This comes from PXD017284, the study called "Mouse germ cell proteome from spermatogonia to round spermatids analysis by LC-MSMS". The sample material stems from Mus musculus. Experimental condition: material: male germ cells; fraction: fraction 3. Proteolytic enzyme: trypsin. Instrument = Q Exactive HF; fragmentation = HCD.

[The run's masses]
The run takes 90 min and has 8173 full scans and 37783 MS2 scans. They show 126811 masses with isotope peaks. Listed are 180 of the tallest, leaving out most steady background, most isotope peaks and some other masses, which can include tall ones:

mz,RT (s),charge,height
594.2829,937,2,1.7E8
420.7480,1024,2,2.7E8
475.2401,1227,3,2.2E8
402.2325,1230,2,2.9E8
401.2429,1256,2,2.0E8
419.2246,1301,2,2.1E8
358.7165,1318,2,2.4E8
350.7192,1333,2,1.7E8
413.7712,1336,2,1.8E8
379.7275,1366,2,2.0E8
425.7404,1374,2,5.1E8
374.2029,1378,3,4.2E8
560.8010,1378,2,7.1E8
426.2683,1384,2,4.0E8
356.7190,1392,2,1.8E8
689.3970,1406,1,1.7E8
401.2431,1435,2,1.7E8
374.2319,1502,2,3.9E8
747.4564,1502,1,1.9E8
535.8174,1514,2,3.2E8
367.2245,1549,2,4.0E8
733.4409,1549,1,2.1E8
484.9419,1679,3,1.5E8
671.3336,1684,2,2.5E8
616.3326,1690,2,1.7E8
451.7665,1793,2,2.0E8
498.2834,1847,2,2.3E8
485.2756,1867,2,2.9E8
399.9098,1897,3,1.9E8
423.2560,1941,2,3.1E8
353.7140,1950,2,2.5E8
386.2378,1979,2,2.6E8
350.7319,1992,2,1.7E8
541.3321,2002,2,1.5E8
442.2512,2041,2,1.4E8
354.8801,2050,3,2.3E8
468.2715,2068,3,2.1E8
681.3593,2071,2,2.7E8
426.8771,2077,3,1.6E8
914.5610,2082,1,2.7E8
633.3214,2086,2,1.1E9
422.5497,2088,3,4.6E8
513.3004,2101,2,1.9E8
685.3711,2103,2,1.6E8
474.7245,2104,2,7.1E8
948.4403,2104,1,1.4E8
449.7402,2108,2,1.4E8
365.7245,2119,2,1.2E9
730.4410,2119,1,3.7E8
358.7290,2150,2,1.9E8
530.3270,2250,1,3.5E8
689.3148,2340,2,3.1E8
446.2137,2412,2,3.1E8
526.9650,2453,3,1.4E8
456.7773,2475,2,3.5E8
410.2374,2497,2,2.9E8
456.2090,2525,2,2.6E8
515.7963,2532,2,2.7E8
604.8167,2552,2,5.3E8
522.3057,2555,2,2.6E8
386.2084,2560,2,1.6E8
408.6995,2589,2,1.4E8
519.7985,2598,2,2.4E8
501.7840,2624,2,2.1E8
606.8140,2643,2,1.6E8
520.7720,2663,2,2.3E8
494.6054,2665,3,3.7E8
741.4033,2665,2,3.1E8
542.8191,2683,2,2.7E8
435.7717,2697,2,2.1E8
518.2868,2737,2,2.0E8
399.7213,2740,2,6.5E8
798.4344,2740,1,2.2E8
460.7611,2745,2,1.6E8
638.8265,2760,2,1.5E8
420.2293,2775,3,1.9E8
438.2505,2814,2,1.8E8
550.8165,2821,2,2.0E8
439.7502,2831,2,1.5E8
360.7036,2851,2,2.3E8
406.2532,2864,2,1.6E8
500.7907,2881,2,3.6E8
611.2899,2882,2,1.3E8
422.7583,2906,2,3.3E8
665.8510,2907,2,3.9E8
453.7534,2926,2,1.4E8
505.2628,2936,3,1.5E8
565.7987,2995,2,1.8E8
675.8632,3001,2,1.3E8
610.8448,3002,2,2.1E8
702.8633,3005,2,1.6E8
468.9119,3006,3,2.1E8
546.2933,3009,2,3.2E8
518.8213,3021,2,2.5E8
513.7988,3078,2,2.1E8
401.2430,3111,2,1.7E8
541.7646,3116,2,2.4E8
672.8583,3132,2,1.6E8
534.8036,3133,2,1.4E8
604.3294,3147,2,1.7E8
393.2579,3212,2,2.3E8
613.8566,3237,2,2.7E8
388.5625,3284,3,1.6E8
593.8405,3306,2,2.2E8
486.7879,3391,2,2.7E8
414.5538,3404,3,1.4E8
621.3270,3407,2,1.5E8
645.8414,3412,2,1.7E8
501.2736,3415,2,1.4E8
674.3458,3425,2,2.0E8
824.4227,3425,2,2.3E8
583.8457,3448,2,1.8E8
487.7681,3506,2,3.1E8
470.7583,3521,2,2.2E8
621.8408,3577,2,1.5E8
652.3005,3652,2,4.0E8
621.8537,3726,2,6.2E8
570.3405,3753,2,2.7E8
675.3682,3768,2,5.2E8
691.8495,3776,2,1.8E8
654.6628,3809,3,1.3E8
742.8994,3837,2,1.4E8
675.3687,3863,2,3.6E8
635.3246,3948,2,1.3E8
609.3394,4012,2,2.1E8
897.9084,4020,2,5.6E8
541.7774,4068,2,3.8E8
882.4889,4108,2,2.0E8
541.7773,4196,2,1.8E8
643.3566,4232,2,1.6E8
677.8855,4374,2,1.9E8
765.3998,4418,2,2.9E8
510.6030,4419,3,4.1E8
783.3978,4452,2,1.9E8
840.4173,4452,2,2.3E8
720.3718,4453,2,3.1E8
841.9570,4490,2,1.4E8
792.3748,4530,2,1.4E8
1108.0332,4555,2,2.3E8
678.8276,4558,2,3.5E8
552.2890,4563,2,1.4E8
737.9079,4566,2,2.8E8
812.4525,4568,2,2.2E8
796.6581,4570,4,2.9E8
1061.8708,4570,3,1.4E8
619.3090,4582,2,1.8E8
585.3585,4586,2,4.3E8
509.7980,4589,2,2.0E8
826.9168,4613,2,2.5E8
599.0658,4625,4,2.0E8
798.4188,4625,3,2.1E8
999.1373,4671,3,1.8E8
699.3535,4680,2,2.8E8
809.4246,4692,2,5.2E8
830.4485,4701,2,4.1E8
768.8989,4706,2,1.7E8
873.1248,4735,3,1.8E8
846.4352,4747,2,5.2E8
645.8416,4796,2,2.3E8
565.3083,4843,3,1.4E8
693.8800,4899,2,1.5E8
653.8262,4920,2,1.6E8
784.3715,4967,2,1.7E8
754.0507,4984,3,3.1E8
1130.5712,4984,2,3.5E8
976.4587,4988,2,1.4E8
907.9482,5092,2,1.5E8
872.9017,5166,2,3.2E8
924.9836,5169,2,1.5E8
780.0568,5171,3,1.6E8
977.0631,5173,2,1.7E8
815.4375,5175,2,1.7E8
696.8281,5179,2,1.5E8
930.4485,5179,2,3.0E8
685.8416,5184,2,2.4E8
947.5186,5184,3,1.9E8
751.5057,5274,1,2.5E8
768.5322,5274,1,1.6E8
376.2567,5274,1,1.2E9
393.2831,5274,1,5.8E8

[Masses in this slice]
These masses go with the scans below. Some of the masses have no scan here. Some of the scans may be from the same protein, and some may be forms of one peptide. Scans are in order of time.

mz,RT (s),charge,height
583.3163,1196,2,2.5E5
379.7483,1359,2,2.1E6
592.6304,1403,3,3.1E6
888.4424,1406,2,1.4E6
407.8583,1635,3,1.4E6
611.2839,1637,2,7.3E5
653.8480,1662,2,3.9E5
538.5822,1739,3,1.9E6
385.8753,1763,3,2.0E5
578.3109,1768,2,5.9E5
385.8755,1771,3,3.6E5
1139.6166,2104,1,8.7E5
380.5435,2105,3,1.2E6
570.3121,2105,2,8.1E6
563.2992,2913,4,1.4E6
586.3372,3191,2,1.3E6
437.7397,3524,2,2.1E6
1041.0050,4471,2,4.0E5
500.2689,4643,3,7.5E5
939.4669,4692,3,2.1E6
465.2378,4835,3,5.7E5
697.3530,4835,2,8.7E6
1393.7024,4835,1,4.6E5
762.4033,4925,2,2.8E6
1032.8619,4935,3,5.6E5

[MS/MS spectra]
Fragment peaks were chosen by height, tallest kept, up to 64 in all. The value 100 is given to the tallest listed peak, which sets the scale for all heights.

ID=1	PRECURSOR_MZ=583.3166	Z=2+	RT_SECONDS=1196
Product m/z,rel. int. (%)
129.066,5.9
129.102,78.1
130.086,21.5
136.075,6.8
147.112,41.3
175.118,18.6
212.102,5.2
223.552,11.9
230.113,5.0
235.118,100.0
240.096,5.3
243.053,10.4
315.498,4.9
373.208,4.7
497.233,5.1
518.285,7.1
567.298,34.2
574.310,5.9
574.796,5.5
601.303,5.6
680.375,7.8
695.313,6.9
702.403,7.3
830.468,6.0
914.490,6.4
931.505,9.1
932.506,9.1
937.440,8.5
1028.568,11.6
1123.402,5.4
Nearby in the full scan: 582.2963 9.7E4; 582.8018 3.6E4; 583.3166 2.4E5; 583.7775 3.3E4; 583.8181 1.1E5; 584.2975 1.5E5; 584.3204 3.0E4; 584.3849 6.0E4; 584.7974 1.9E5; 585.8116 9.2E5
Peaks accounted for: y1 +K at 147.11; y5 at 518.29; y7 +LA at 702.40; y8 +Q at 830.47; y9 +T at 931.51; y10 +P at 1028.57; b2 +HP at 235.12; y1-H2O at 129.10; y1-NH3 at 130.09; y9-NH3 at 914.49; parent-H2O 2+ at 574.31; parent-NH3 2+ at 574.80; int TQ-H2O at 212.10; int TQ at 230.11; y9 13C at 932.51
Suggested sequence: HPTQLANSGLK
Certainty: very high
Also possible: none

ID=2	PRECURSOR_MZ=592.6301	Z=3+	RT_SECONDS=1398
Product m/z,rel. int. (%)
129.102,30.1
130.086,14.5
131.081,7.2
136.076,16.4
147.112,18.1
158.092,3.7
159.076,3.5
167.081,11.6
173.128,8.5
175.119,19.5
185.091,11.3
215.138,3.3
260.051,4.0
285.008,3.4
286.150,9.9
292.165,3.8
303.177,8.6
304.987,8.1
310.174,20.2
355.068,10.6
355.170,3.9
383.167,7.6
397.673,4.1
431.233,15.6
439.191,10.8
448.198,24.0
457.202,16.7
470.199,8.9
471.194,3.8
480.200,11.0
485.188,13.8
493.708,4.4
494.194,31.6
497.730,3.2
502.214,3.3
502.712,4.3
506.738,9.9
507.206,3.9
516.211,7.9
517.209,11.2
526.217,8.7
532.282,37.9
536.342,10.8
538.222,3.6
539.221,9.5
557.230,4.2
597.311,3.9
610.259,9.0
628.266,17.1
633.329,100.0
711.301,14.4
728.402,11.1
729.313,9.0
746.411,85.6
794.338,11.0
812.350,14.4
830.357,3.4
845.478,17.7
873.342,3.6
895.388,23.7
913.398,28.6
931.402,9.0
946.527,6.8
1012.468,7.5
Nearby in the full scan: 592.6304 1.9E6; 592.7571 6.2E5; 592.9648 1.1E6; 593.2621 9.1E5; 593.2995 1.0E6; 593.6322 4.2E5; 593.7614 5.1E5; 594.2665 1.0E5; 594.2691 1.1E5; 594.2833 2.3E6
Peaks accounted for: y1 +R at 175.12; y2 +Q at 303.18; y3 +Q at 431.23; y4 +T at 532.28; y5 +T at 633.33; y6 +L at 746.41; y7 +V at 845.48; y8 +T at 946.53; b2 +SA at 159.08; b4 +SH at 383.17; b5 +S at 470.20; b6 +S at 557.23; b7 +A at 628.27; b8 +T at 729.31; b9 +T at 830.36; b10 +T at 931.40; y1-NH3 at 158.09; y2-NH3 at 286.15; y6-H2O at 728.40; b6-H2O at 539.22; b7-H2O at 610.26; b8-H2O at 711.30; b9-H2O at 812.35; b10-H2O at 913.40; b10-H2O 2+ at 457.20; b11-H2O at 1012.47; b11-H2O 2+ at 506.74; a2 at 131.08; a4 at 355.17; int LT at 215.14
Suggested sequence: SASHSSATTTVLTTQQR
Certainty: very high
Also possible: none

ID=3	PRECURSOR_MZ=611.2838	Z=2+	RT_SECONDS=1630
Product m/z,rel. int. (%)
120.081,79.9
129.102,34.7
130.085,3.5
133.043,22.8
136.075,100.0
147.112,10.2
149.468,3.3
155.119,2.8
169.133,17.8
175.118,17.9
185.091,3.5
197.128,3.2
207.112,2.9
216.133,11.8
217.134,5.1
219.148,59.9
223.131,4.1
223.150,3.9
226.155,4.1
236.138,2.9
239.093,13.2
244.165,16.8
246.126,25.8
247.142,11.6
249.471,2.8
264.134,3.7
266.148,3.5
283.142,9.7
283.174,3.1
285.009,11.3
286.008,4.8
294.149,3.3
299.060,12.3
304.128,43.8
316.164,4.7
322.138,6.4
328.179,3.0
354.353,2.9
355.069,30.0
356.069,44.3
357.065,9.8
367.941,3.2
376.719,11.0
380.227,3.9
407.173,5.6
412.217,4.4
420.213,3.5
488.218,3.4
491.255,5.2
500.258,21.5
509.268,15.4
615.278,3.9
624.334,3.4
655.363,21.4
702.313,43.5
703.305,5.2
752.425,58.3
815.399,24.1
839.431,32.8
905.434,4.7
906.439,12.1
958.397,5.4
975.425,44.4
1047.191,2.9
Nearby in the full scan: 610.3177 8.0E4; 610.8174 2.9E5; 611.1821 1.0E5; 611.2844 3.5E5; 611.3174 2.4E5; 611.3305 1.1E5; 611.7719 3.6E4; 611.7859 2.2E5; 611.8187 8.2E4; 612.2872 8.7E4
Peaks accounted for: y1 +R at 175.12; y4 +THS at 500.26; y5 +D at 615.28; y6 +S at 702.31; y7 +I at 815.40; y8 +C[Carbamidomethyl] at 975.43; y8 2+ at 488.22; b2 +FV at 247.14; b3 +C[Carbamidomethyl] at 407.17; y8-NH3 at 958.40; a2 at 219.15; immonium F at 120.08; immonium C(cam) at 133.04
Suggested sequence: FVC[Carbamidomethyl]ISDTHSR
Certainty: very high
Also possible: none

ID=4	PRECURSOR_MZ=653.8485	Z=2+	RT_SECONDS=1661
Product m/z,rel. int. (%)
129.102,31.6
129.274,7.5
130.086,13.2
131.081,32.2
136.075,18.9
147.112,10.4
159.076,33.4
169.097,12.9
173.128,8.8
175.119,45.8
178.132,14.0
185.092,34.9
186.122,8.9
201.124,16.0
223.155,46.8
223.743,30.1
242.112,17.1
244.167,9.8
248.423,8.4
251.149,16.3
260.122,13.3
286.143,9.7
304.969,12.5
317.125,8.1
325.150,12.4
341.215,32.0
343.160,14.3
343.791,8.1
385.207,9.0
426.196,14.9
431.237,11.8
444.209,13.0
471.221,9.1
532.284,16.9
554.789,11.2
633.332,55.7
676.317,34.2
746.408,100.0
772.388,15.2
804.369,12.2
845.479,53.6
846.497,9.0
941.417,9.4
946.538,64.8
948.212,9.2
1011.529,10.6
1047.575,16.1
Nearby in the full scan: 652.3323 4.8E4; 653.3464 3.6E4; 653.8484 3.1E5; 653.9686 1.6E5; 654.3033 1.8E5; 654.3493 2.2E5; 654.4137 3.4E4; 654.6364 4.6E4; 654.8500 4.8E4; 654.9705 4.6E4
Relative to scan 2, this peptide measures about 469.19 Da lighter. The peaks in common include that scan's b2, y1, y3, y4, y5, y6, y7 and y8. Moved by the same mass: scan 2's b8 to 260.12 (b3 here).
Peaks accounted for: y1 +R at 175.12; y3 +QQ at 431.24; y4 +T at 532.28; y5 +T at 633.33; y6 +L at 746.41; y7 +V at 845.48; y8 +T at 946.54; y9 +T at 1047.58; b2 +SA at 159.08; b3 +T at 260.12; b3-H2O at 242.11; b4-H2O at 343.16; b5-H2O at 444.21; a2 at 131.08; int TV-CO at 173.13; int TV at 201.12
Suggested sequence: SATTTVLTTQQR
Certainty: very high
Also possible: none

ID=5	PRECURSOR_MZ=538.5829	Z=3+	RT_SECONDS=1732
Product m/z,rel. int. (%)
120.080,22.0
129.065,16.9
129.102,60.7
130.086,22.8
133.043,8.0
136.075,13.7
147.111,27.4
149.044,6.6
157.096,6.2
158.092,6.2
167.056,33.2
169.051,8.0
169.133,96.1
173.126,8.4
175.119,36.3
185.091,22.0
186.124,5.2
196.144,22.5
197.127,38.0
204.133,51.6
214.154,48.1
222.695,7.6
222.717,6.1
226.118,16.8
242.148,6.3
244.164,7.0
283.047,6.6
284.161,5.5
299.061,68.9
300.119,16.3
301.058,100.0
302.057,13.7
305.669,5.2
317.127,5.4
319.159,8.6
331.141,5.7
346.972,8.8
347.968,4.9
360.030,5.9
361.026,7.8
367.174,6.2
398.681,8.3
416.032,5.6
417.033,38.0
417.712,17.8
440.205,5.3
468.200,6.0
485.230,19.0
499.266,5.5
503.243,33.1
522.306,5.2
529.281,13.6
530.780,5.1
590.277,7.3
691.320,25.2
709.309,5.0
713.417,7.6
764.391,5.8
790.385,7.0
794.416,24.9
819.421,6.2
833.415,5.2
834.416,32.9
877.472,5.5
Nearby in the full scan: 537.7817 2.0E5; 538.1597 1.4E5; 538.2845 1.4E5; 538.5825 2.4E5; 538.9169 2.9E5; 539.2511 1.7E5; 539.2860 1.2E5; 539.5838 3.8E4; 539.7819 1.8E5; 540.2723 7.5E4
Peaks accounted for: y1 +K at 147.11; y2 +G at 204.13; y3 +D at 319.16; y5 +PS at 503.24; y6 +S at 590.28; y7 +T at 691.32; y8 +V at 790.39; y13 2+ at 709.31; b2 +PV at 197.13; y1-H2O at 129.10; y1-NH3 at 130.09; y2-H2O at 186.12; y5-H2O at 485.23; a2 at 169.13; int PSD at 300.12; int VC[Carbamidomethyl]G at 317.13; int C[Carbamidomethyl]GL at 331.14; int C[Carbamidomethyl]GLH at 468.20; immonium C(cam) at 133.04
Suggested sequence: PVC[Carbamidomethyl]GLHC[Carbamidomethyl]VTSPSDGK
Certainty: very high
Also possible: none

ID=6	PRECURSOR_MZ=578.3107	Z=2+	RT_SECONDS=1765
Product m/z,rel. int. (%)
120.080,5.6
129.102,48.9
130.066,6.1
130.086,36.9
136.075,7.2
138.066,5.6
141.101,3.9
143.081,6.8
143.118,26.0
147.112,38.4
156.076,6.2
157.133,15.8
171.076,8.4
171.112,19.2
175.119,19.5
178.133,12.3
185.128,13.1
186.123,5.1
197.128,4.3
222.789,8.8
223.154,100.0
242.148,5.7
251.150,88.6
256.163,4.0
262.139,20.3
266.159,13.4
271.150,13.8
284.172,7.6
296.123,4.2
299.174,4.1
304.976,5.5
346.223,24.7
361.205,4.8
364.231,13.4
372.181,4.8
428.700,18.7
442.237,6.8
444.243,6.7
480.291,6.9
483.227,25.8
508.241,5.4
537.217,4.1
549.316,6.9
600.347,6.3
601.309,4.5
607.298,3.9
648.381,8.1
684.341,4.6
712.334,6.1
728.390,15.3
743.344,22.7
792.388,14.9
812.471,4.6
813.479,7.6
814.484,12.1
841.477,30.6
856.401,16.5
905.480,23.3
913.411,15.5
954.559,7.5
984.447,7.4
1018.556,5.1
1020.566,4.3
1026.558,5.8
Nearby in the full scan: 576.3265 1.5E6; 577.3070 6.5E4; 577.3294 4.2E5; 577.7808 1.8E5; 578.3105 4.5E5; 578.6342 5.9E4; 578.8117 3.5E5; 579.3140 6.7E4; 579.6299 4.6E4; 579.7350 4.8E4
Peaks accounted for: y1 +K at 147.11; y2 +D at 262.14; y3 +V at 361.21; y4 +M[Oxidation] at 508.24; y7 +GQV at 792.39; y8 +I at 905.48; y9 +L at 1018.56; b2 +HL at 251.15; b3 +I at 364.23; b5 +GQ at 549.32; b6 +V at 648.38; y1-H2O at 129.10; y1-NH3 at 130.09; y4-CH4SO at 444.24; y7-CH4SO at 728.39; y8-CH4SO at 841.48; y9-CH4SO at 954.56; b3-H2O at 346.22; a2 at 223.15; int IG-CO at 143.12; int IG at 171.11
Suggested sequence: HLIGQVM[Oxidation]VDK
Certainty: very high
Also possible: none

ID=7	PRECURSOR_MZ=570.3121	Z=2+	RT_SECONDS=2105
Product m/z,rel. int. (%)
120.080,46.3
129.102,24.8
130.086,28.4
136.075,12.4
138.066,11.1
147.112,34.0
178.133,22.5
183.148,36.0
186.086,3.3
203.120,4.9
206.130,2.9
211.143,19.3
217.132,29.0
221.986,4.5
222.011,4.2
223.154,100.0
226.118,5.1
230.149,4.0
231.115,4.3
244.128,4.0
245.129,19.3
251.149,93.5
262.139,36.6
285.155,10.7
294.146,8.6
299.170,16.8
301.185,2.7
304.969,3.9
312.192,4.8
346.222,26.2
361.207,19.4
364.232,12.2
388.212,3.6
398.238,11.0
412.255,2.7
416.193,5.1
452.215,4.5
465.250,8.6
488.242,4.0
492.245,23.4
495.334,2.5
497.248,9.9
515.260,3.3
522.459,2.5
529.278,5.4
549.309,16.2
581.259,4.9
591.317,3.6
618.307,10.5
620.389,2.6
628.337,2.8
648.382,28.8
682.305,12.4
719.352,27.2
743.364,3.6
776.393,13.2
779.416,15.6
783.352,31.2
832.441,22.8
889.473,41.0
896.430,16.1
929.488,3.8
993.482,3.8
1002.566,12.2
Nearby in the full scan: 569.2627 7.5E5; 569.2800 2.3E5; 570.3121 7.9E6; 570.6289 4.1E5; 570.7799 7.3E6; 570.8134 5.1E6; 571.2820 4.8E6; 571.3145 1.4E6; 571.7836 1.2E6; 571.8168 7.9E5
Relative to scan 6, this peptide measures about 16.00 Da lighter. Recurring here: that scan's b2, b3, b5, b6, y1, y2 and y3. Shifted by that mass: that scan's y4 to 492.25, y7 to 776.39, y8 to 889.47, y9 to 1002.57.
Peaks accounted for: y1 +K at 147.11; y2 +D at 262.14; y3 +V at 361.21; y4 +M at 492.25; y5 +V at 591.32; y7 +GQ at 776.39; y8 +I at 889.47; y9 +L at 1002.57; b2 +HL at 251.15; b3 +I at 364.23; b5 +GQ at 549.31; b6 +V at 648.38; b7 +M at 779.42; y1-H2O at 129.10; y1-NH3 at 130.09; y2-H2O at 244.13; b3-H2O at 346.22; a2 at 223.15; int GQ at 186.09; int VM-CO at 203.12; int VM at 231.12; int GQV at 285.16; int IGQ at 299.17; int IGQV at 398.24; int LIGQ at 412.26; int GQVM at 416.19
Suggested sequence: HLIGQVMVDK
Certainty: very high
Also possible: none

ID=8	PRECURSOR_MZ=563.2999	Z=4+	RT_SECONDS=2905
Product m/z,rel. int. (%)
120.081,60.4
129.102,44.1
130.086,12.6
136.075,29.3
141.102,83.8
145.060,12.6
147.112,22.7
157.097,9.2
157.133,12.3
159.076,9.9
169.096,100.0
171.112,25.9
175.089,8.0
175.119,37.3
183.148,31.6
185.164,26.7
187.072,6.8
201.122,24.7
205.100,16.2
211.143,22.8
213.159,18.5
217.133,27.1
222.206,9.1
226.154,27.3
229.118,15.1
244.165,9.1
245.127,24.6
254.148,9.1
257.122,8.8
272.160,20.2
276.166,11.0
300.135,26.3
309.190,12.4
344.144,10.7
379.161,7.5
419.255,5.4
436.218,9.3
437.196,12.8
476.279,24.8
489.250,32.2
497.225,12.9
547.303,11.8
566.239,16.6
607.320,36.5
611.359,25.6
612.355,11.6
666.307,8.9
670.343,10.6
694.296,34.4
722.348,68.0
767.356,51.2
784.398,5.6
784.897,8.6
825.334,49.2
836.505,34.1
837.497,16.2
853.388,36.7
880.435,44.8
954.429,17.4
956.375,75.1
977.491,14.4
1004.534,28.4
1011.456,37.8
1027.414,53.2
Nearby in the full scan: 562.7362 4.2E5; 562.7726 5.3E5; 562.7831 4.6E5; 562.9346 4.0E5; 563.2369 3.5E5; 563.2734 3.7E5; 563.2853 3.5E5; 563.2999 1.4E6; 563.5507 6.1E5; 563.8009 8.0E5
Peaks accounted for: y1 +K at 147.11; y2 +P at 244.17; y5 +PNR at 611.36; y7 +PK at 836.51; y10 2+ +AGE at 547.30; y12 2+ +N[Deamidated]M at 670.34; y14 2+ +DI at 784.40; b2 +VL at 213.16; y1-H2O at 129.10; y1-NH3 at 130.09; y2-H2O at 226.15; a2 at 185.16; y14 2+ 13C at 784.90
Suggested sequence: VLAGQTLDIN[Deamidated]MAGEPKPNRPK
Certainty: moderate
Also possible: none

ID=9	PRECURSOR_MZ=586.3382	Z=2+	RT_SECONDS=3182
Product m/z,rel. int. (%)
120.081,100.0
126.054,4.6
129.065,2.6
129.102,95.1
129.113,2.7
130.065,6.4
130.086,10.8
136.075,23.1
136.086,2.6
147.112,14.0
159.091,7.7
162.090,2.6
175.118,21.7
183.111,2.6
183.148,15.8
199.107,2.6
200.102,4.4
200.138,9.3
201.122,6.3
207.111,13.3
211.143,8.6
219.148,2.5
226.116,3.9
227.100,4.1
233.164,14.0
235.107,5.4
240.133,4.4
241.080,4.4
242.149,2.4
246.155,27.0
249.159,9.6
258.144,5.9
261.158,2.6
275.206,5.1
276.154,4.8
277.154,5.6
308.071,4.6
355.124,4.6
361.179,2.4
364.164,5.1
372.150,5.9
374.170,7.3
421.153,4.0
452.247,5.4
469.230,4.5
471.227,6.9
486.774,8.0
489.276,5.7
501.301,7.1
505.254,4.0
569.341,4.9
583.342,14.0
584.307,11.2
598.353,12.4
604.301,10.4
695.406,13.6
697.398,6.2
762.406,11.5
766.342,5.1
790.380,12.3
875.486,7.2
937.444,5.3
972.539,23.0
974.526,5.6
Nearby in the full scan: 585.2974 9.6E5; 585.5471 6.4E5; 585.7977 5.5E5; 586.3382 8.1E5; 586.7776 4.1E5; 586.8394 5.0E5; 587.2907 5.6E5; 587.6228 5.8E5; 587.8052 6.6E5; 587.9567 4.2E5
Peaks accounted for: y1 +K at 147.11; y2 +E at 276.15; y6 at 762.41; y7 +L at 875.49; y8 +P at 972.54; y8 2+ at 486.77; b2 +AK at 200.14; y1-H2O at 129.10; y1-NH3 at 130.09; y2-H2O at 258.14; b2-NH3 at 183.11
Suggested sequence: AKPLMELIEK
Certainty: high
Also possible: none
Likely co-fragmented peptide: FSFWDKDAR, 2+, precursor 586.28. Ions: y1 at 175.12; b2 at 235.11; y2 at 246.16; y3 at 361.18; y4 at 489.28; y5 at 604.30; y6 at 790.38; y7 at 937.44

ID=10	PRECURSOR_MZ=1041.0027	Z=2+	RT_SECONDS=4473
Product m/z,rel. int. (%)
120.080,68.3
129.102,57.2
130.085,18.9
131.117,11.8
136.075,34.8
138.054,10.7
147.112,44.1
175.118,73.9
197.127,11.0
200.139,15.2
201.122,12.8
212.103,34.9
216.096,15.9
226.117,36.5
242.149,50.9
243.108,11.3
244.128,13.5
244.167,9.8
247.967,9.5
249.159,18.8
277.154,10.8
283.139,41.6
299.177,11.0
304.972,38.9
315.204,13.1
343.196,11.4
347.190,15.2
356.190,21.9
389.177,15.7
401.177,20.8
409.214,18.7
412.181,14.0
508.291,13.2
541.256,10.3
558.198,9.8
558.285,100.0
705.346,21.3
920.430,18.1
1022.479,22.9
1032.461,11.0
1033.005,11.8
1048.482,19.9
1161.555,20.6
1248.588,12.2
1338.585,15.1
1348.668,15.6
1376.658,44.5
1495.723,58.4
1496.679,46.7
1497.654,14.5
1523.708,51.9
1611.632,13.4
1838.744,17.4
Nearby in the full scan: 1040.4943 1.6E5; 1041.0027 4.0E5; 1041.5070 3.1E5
Peaks accounted for: y1 +K at 147.11; y3 +AE at 347.19; y5 +PN at 558.29; y6 +F at 705.35; y8 +SQ at 920.43; b3 +RED at 401.18; b8 at 1048.48; b9 +L at 1161.56; b10 +S at 1248.59; b11 +Q at 1376.66; b12 +F at 1523.71; y1-H2O at 129.10; y1-NH3 at 130.09; y5-NH3 at 541.26; a12 at 1495.72; int PNA at 283.14; int PNAE at 412.18; immonium F at 120.08
Suggested sequence: REDFQMQLLSQFPNAEK
Certainty: very high
Also possible: none

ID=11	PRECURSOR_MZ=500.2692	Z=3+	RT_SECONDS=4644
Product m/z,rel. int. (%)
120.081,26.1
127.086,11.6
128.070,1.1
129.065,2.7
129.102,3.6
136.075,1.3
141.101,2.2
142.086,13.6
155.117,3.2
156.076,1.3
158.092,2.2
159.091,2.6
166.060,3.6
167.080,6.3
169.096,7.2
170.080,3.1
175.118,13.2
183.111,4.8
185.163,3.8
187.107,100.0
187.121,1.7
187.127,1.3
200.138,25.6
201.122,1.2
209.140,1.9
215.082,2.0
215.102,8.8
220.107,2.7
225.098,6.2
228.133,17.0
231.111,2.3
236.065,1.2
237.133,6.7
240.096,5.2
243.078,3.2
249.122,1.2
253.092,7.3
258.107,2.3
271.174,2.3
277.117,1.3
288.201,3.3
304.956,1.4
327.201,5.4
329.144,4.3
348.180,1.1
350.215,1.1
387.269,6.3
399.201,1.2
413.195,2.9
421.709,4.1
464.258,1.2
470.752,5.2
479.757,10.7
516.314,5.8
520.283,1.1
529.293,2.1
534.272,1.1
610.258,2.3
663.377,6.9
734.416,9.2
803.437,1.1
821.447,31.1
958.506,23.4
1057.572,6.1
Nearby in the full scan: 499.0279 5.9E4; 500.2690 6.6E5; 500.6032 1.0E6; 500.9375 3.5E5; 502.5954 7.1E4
Peaks accounted for: y1 +R at 175.12; y2 +L at 288.20; y3 +V at 387.27; y4 +E at 516.31; y5 +F at 663.38; y6 +A at 734.42; y7 +S at 821.45; y8 +H at 958.51; y8 2+ at 479.76; y9 +V at 1057.57; y9 2+ at 529.29; b2 +DV at 215.10; b3 +N at 329.14; y1-NH3 at 158.09; y2-NH3 at 271.17; y7-H2O at 803.44; y8-H2O 2+ at 470.75; y9-H2O 2+ at 520.28; a2 at 187.11; int NL-CO at 200.14; int VH-CO at 209.14; int HS at 225.10; int NL at 228.13; int VH at 237.13; int FE-CO at 249.12; int FE at 277.12; int VNL at 327.20; int LVH at 350.22; int NLVH at 464.26; immonium F at 120.08
Suggested sequence: DVNLVHSAFEVLR
Certainty: very high
Also possible: none

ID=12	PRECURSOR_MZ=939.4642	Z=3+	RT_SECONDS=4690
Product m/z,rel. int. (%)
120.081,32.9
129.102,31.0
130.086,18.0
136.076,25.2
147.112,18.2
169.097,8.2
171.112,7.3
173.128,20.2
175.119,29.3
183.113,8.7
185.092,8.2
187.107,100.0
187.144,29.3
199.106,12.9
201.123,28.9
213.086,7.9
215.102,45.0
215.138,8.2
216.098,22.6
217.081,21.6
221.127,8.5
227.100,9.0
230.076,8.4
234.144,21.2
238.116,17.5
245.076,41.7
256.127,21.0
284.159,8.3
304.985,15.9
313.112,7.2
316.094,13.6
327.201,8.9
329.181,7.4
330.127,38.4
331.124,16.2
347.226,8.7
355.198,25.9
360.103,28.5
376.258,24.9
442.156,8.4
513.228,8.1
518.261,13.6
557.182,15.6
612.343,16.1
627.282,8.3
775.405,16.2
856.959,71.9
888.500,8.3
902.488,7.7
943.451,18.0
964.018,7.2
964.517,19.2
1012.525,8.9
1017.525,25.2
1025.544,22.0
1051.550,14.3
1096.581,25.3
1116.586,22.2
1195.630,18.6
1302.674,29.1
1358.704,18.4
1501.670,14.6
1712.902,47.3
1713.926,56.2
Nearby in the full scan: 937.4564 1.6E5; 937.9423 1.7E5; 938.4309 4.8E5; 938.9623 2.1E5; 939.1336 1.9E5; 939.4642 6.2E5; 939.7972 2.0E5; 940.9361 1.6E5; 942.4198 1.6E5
Peaks accounted for: y1 +K at 147.11; y2 +S at 234.14; y3 +I at 347.23; y5 +HQ at 612.34; y6 +Y at 775.41; y8 +HL at 1025.54; y9 +A at 1096.58; y11 +YV at 1358.70; y15 at 1712.90; y15 2+ at 856.96; y17 2+ +TI at 964.02; b2 +DV at 215.10; b3 +D at 330.13; y1-H2O at 129.10; y1-NH3 at 130.09; a2 at 187.11; int PSA-H2O at 238.12; int PSA at 256.13; int DNT-H2O at 313.11; int QIS at 329.18; int DNT at 331.12; int PSAV at 355.20; int DED at 360.10; int PSAVY at 518.26; immonium Y at 136.08; y17 2+ 13C at 964.52
Suggested sequence: DVDEDNTVTIPSAVYVAHLYHQISK isolated at M+2
Certainty: high
Also possible: DVDEDN[Deamidated]TVTIPSAVYVAHLYHQISK isolated at M+1 (very low)

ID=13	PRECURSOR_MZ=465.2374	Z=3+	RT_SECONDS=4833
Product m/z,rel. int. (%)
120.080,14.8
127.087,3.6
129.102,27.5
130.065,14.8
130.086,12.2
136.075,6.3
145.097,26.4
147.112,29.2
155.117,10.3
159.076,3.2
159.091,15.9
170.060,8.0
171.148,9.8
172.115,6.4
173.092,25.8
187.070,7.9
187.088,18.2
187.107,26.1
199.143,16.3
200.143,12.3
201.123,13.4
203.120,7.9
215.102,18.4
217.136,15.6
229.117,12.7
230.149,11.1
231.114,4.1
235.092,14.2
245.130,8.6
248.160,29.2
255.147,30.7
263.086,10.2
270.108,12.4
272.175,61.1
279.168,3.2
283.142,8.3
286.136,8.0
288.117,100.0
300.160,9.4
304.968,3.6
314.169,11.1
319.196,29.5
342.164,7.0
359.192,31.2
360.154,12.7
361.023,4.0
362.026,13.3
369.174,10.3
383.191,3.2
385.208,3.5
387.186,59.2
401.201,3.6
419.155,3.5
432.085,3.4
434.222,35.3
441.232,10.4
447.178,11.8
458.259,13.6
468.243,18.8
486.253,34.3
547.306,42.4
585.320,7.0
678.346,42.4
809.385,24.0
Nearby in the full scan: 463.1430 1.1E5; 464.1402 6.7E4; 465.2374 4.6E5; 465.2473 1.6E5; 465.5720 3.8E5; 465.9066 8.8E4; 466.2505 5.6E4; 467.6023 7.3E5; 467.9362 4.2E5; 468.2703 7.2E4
Peaks accounted for: y1 +K at 147.11; y2 +T at 248.16; y3 +A at 319.20; y4 +D at 434.22; y5 +L at 547.31; y6 +M at 678.35; y7 +M at 809.39; b2 +TA at 173.09; b3 +D at 288.12; b4 +V at 387.19; b5 +V at 486.25; b6 +V at 585.32; y1-H2O at 129.10; y1-NH3 at 130.09; y2-H2O at 230.15; b3-H2O at 270.11; b4-H2O at 369.17; b5-H2O at 468.24; a2 at 145.10; a4 at 359.19; a5 at 458.26; int AD-CO at 159.08; int VV-CO at 171.15; int AD at 187.07; int DV-CO at 187.11; int VV at 199.14; int LD-CO at 201.12; int VM-CO at 203.12; int DV at 215.10; int ML-CO at 217.14; int LD at 229.12; int VM at 231.11; int MM-CO at 235.09; int ML at 245.13; int MM at 263.09; int ADV at 286.14; int DVV at 314.17; int ADVV at 385.21; int LDAT at 401.20
Suggested sequence: TADVVVMMLDATK
Certainty: very high
Also possible: none

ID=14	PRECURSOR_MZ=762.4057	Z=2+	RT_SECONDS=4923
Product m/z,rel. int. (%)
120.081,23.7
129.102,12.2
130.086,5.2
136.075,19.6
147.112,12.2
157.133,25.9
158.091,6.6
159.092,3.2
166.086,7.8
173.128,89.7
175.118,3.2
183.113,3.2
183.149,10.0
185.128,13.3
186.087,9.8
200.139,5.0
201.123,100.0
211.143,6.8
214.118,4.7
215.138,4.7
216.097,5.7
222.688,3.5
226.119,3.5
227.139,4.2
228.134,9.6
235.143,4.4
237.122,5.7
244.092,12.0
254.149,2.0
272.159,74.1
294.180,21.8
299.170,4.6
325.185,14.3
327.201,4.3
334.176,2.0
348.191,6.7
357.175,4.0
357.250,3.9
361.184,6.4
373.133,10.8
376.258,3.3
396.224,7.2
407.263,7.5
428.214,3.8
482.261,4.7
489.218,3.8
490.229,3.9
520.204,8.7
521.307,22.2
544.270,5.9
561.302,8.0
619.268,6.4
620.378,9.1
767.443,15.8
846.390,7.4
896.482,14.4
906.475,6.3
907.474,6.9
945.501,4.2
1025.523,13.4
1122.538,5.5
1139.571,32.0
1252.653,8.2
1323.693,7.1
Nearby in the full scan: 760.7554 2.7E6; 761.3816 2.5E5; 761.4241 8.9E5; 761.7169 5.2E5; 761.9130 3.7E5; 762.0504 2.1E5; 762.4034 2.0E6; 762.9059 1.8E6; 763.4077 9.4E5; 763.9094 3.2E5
Peaks accounted for: y1 +K at 147.11; y2 +F at 294.18; y3 +I at 407.26; y4 +N at 521.31; y5 +V at 620.38; y6 +F at 767.44; y7 +E at 896.48; y8 +E at 1025.52; y9 +N at 1139.57; y10 +I at 1252.65; y11 +A at 1323.69; b2 +SL at 201.12; b3 +A at 272.16; y1-H2O at 129.10; y1-NH3 at 130.09; y9-NH3 at 1122.54; b2-H2O at 183.11; b3-H2O at 254.15; b5-NH3 at 482.26; a2 at 173.13; int LA-CO at 157.13; int LA at 185.13; int IN-CO at 200.14; int VN at 214.12; int NE-CO at 216.10; int IN at 228.13; int NE at 244.09; int AIN at 299.17; int VNI at 327.20; int INE at 357.18; int FVN at 361.18; int NEE at 373.13; int AINE at 428.21; int EFVN at 490.23; int NEEF at 520.20; immonium F at 120.08
Suggested sequence: SLAINEEFVNIFK
Certainty: very high
Also possible: none

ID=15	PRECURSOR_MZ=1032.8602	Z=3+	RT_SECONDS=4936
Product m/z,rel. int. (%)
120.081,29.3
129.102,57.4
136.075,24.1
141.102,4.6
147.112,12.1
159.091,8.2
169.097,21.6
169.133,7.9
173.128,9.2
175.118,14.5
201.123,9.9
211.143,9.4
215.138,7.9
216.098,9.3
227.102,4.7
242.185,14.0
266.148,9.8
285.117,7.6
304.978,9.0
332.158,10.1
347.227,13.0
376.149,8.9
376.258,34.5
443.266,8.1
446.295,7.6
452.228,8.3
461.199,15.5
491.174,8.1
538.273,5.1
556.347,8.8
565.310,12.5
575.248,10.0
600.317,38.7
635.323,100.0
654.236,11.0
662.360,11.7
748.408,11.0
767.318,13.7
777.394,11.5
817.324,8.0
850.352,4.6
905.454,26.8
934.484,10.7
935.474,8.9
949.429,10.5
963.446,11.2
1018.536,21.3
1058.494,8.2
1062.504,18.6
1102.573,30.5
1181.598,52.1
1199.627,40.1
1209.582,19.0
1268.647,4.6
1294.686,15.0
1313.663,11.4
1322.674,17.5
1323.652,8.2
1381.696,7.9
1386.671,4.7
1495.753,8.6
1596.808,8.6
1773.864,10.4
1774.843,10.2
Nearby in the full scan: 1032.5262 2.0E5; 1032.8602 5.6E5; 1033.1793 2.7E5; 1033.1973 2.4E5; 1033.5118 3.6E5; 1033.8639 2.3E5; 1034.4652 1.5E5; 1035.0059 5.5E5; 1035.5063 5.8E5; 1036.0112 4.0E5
Peaks accounted for: y1 +K at 147.11; y3 +TV at 347.23; y4 +V at 446.30; y7 +DSE at 777.39; y8 +Q at 905.45; y9 +L at 1018.54; y10 +Y at 1181.60; y11 +I at 1294.69; y13 +NS at 1495.75; y14 +T at 1596.81; b2 +LK at 242.19; b12 at 1386.67; y1-H2O at 129.10; y4-NH3 2+ at 215.14; immonium F at 120.08; immonium Y at 136.08
Suggested sequence: LKPEDFDNVQSLLTNSIYLQDSEVTVK isolated at M+1
Certainty: very high
Also possible: none

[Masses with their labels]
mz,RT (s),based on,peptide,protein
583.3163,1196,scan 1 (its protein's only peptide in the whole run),HPTQLANSGLK,Fgfr1 (rests on one peptide)
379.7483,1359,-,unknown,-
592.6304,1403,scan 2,SASHSSATTTVLTTQQR,Birc6
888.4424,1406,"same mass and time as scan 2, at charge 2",SASHSSATTTVLTTQQR,Birc6
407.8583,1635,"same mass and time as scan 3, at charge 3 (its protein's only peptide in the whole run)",FVC[Carbamidomethyl]ISDTHSR,Mpped2 (rests on one peptide)
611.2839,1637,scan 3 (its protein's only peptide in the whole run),FVC[Carbamidomethyl]ISDTHSR,Mpped2 (rests on one peptide)
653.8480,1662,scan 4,SATTTVLTTQQR,Birc6
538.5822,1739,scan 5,PVC[Carbamidomethyl]GLHC[Carbamidomethyl]VTSPSDGK,Pisd
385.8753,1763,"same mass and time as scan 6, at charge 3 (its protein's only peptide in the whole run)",HLIGQVM[Oxidation]VDK,Trmt5 (rests on one peptide)
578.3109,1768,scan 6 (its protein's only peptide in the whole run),HLIGQVM[Oxidation]VDK,Trmt5 (rests on one peptide)
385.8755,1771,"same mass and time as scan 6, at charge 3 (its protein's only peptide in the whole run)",HLIGQVM[Oxidation]VDK,Trmt5 (rests on one peptide)
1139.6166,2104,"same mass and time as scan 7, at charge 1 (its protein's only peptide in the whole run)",HLIGQVMVDK,Trmt5 (rests on one peptide)
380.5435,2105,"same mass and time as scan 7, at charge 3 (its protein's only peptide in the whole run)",HLIGQVMVDK,Trmt5 (rests on one peptide)
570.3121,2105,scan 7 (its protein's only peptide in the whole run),HLIGQVMVDK,Trmt5 (rests on one peptide)
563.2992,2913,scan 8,VLAGQTLDIN[Deamidated]MAGEPKPNRPK (uncertain),"Raly, if the peptide is right"
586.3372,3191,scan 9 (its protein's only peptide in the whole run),AKPLMELIEK,Ece1 (rests on one peptide)
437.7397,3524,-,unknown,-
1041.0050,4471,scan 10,REDFQMQLLSQFPNAEK,Dock2
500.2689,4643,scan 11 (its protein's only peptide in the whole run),DVNLVHSAFEVLR,Flcn (rests on one peptide)
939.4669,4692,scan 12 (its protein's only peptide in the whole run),DVDEDNTVTIPSAVYVAHLYHQISK isolated at M+2,Spc24 (rests on one peptide)
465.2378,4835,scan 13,TADVVVMMLDATK,Drg2
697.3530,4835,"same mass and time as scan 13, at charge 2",TADVVVMMLDATK,Drg2
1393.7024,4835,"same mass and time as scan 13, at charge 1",TADVVVMMLDATK,Drg2
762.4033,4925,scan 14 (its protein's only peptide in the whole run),SLAINEEFVNIFK,Cog6 (rests on one peptide)
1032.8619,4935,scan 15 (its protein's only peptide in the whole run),LKPEDFDNVQSLLTNSIYLQDSEVTVK isolated at M+1,Mpped2 (rests on one peptide)

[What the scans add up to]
- Scans 2 and 4: 2 peptides of Dual E2 ubiquitin-conjugating enzyme/E3 ubiquitin-protein ligase BIRC6 (Birc6, O88738). These scans cover residues 3763-3779 of its 4882 residues.
- Scans 3 and 15: 2 peptides of Metallophosphoesterase MPPED2 (Mpped2, Q9CZJ0). These scans cover residues 60-69 and 144-170 of its 294 residues.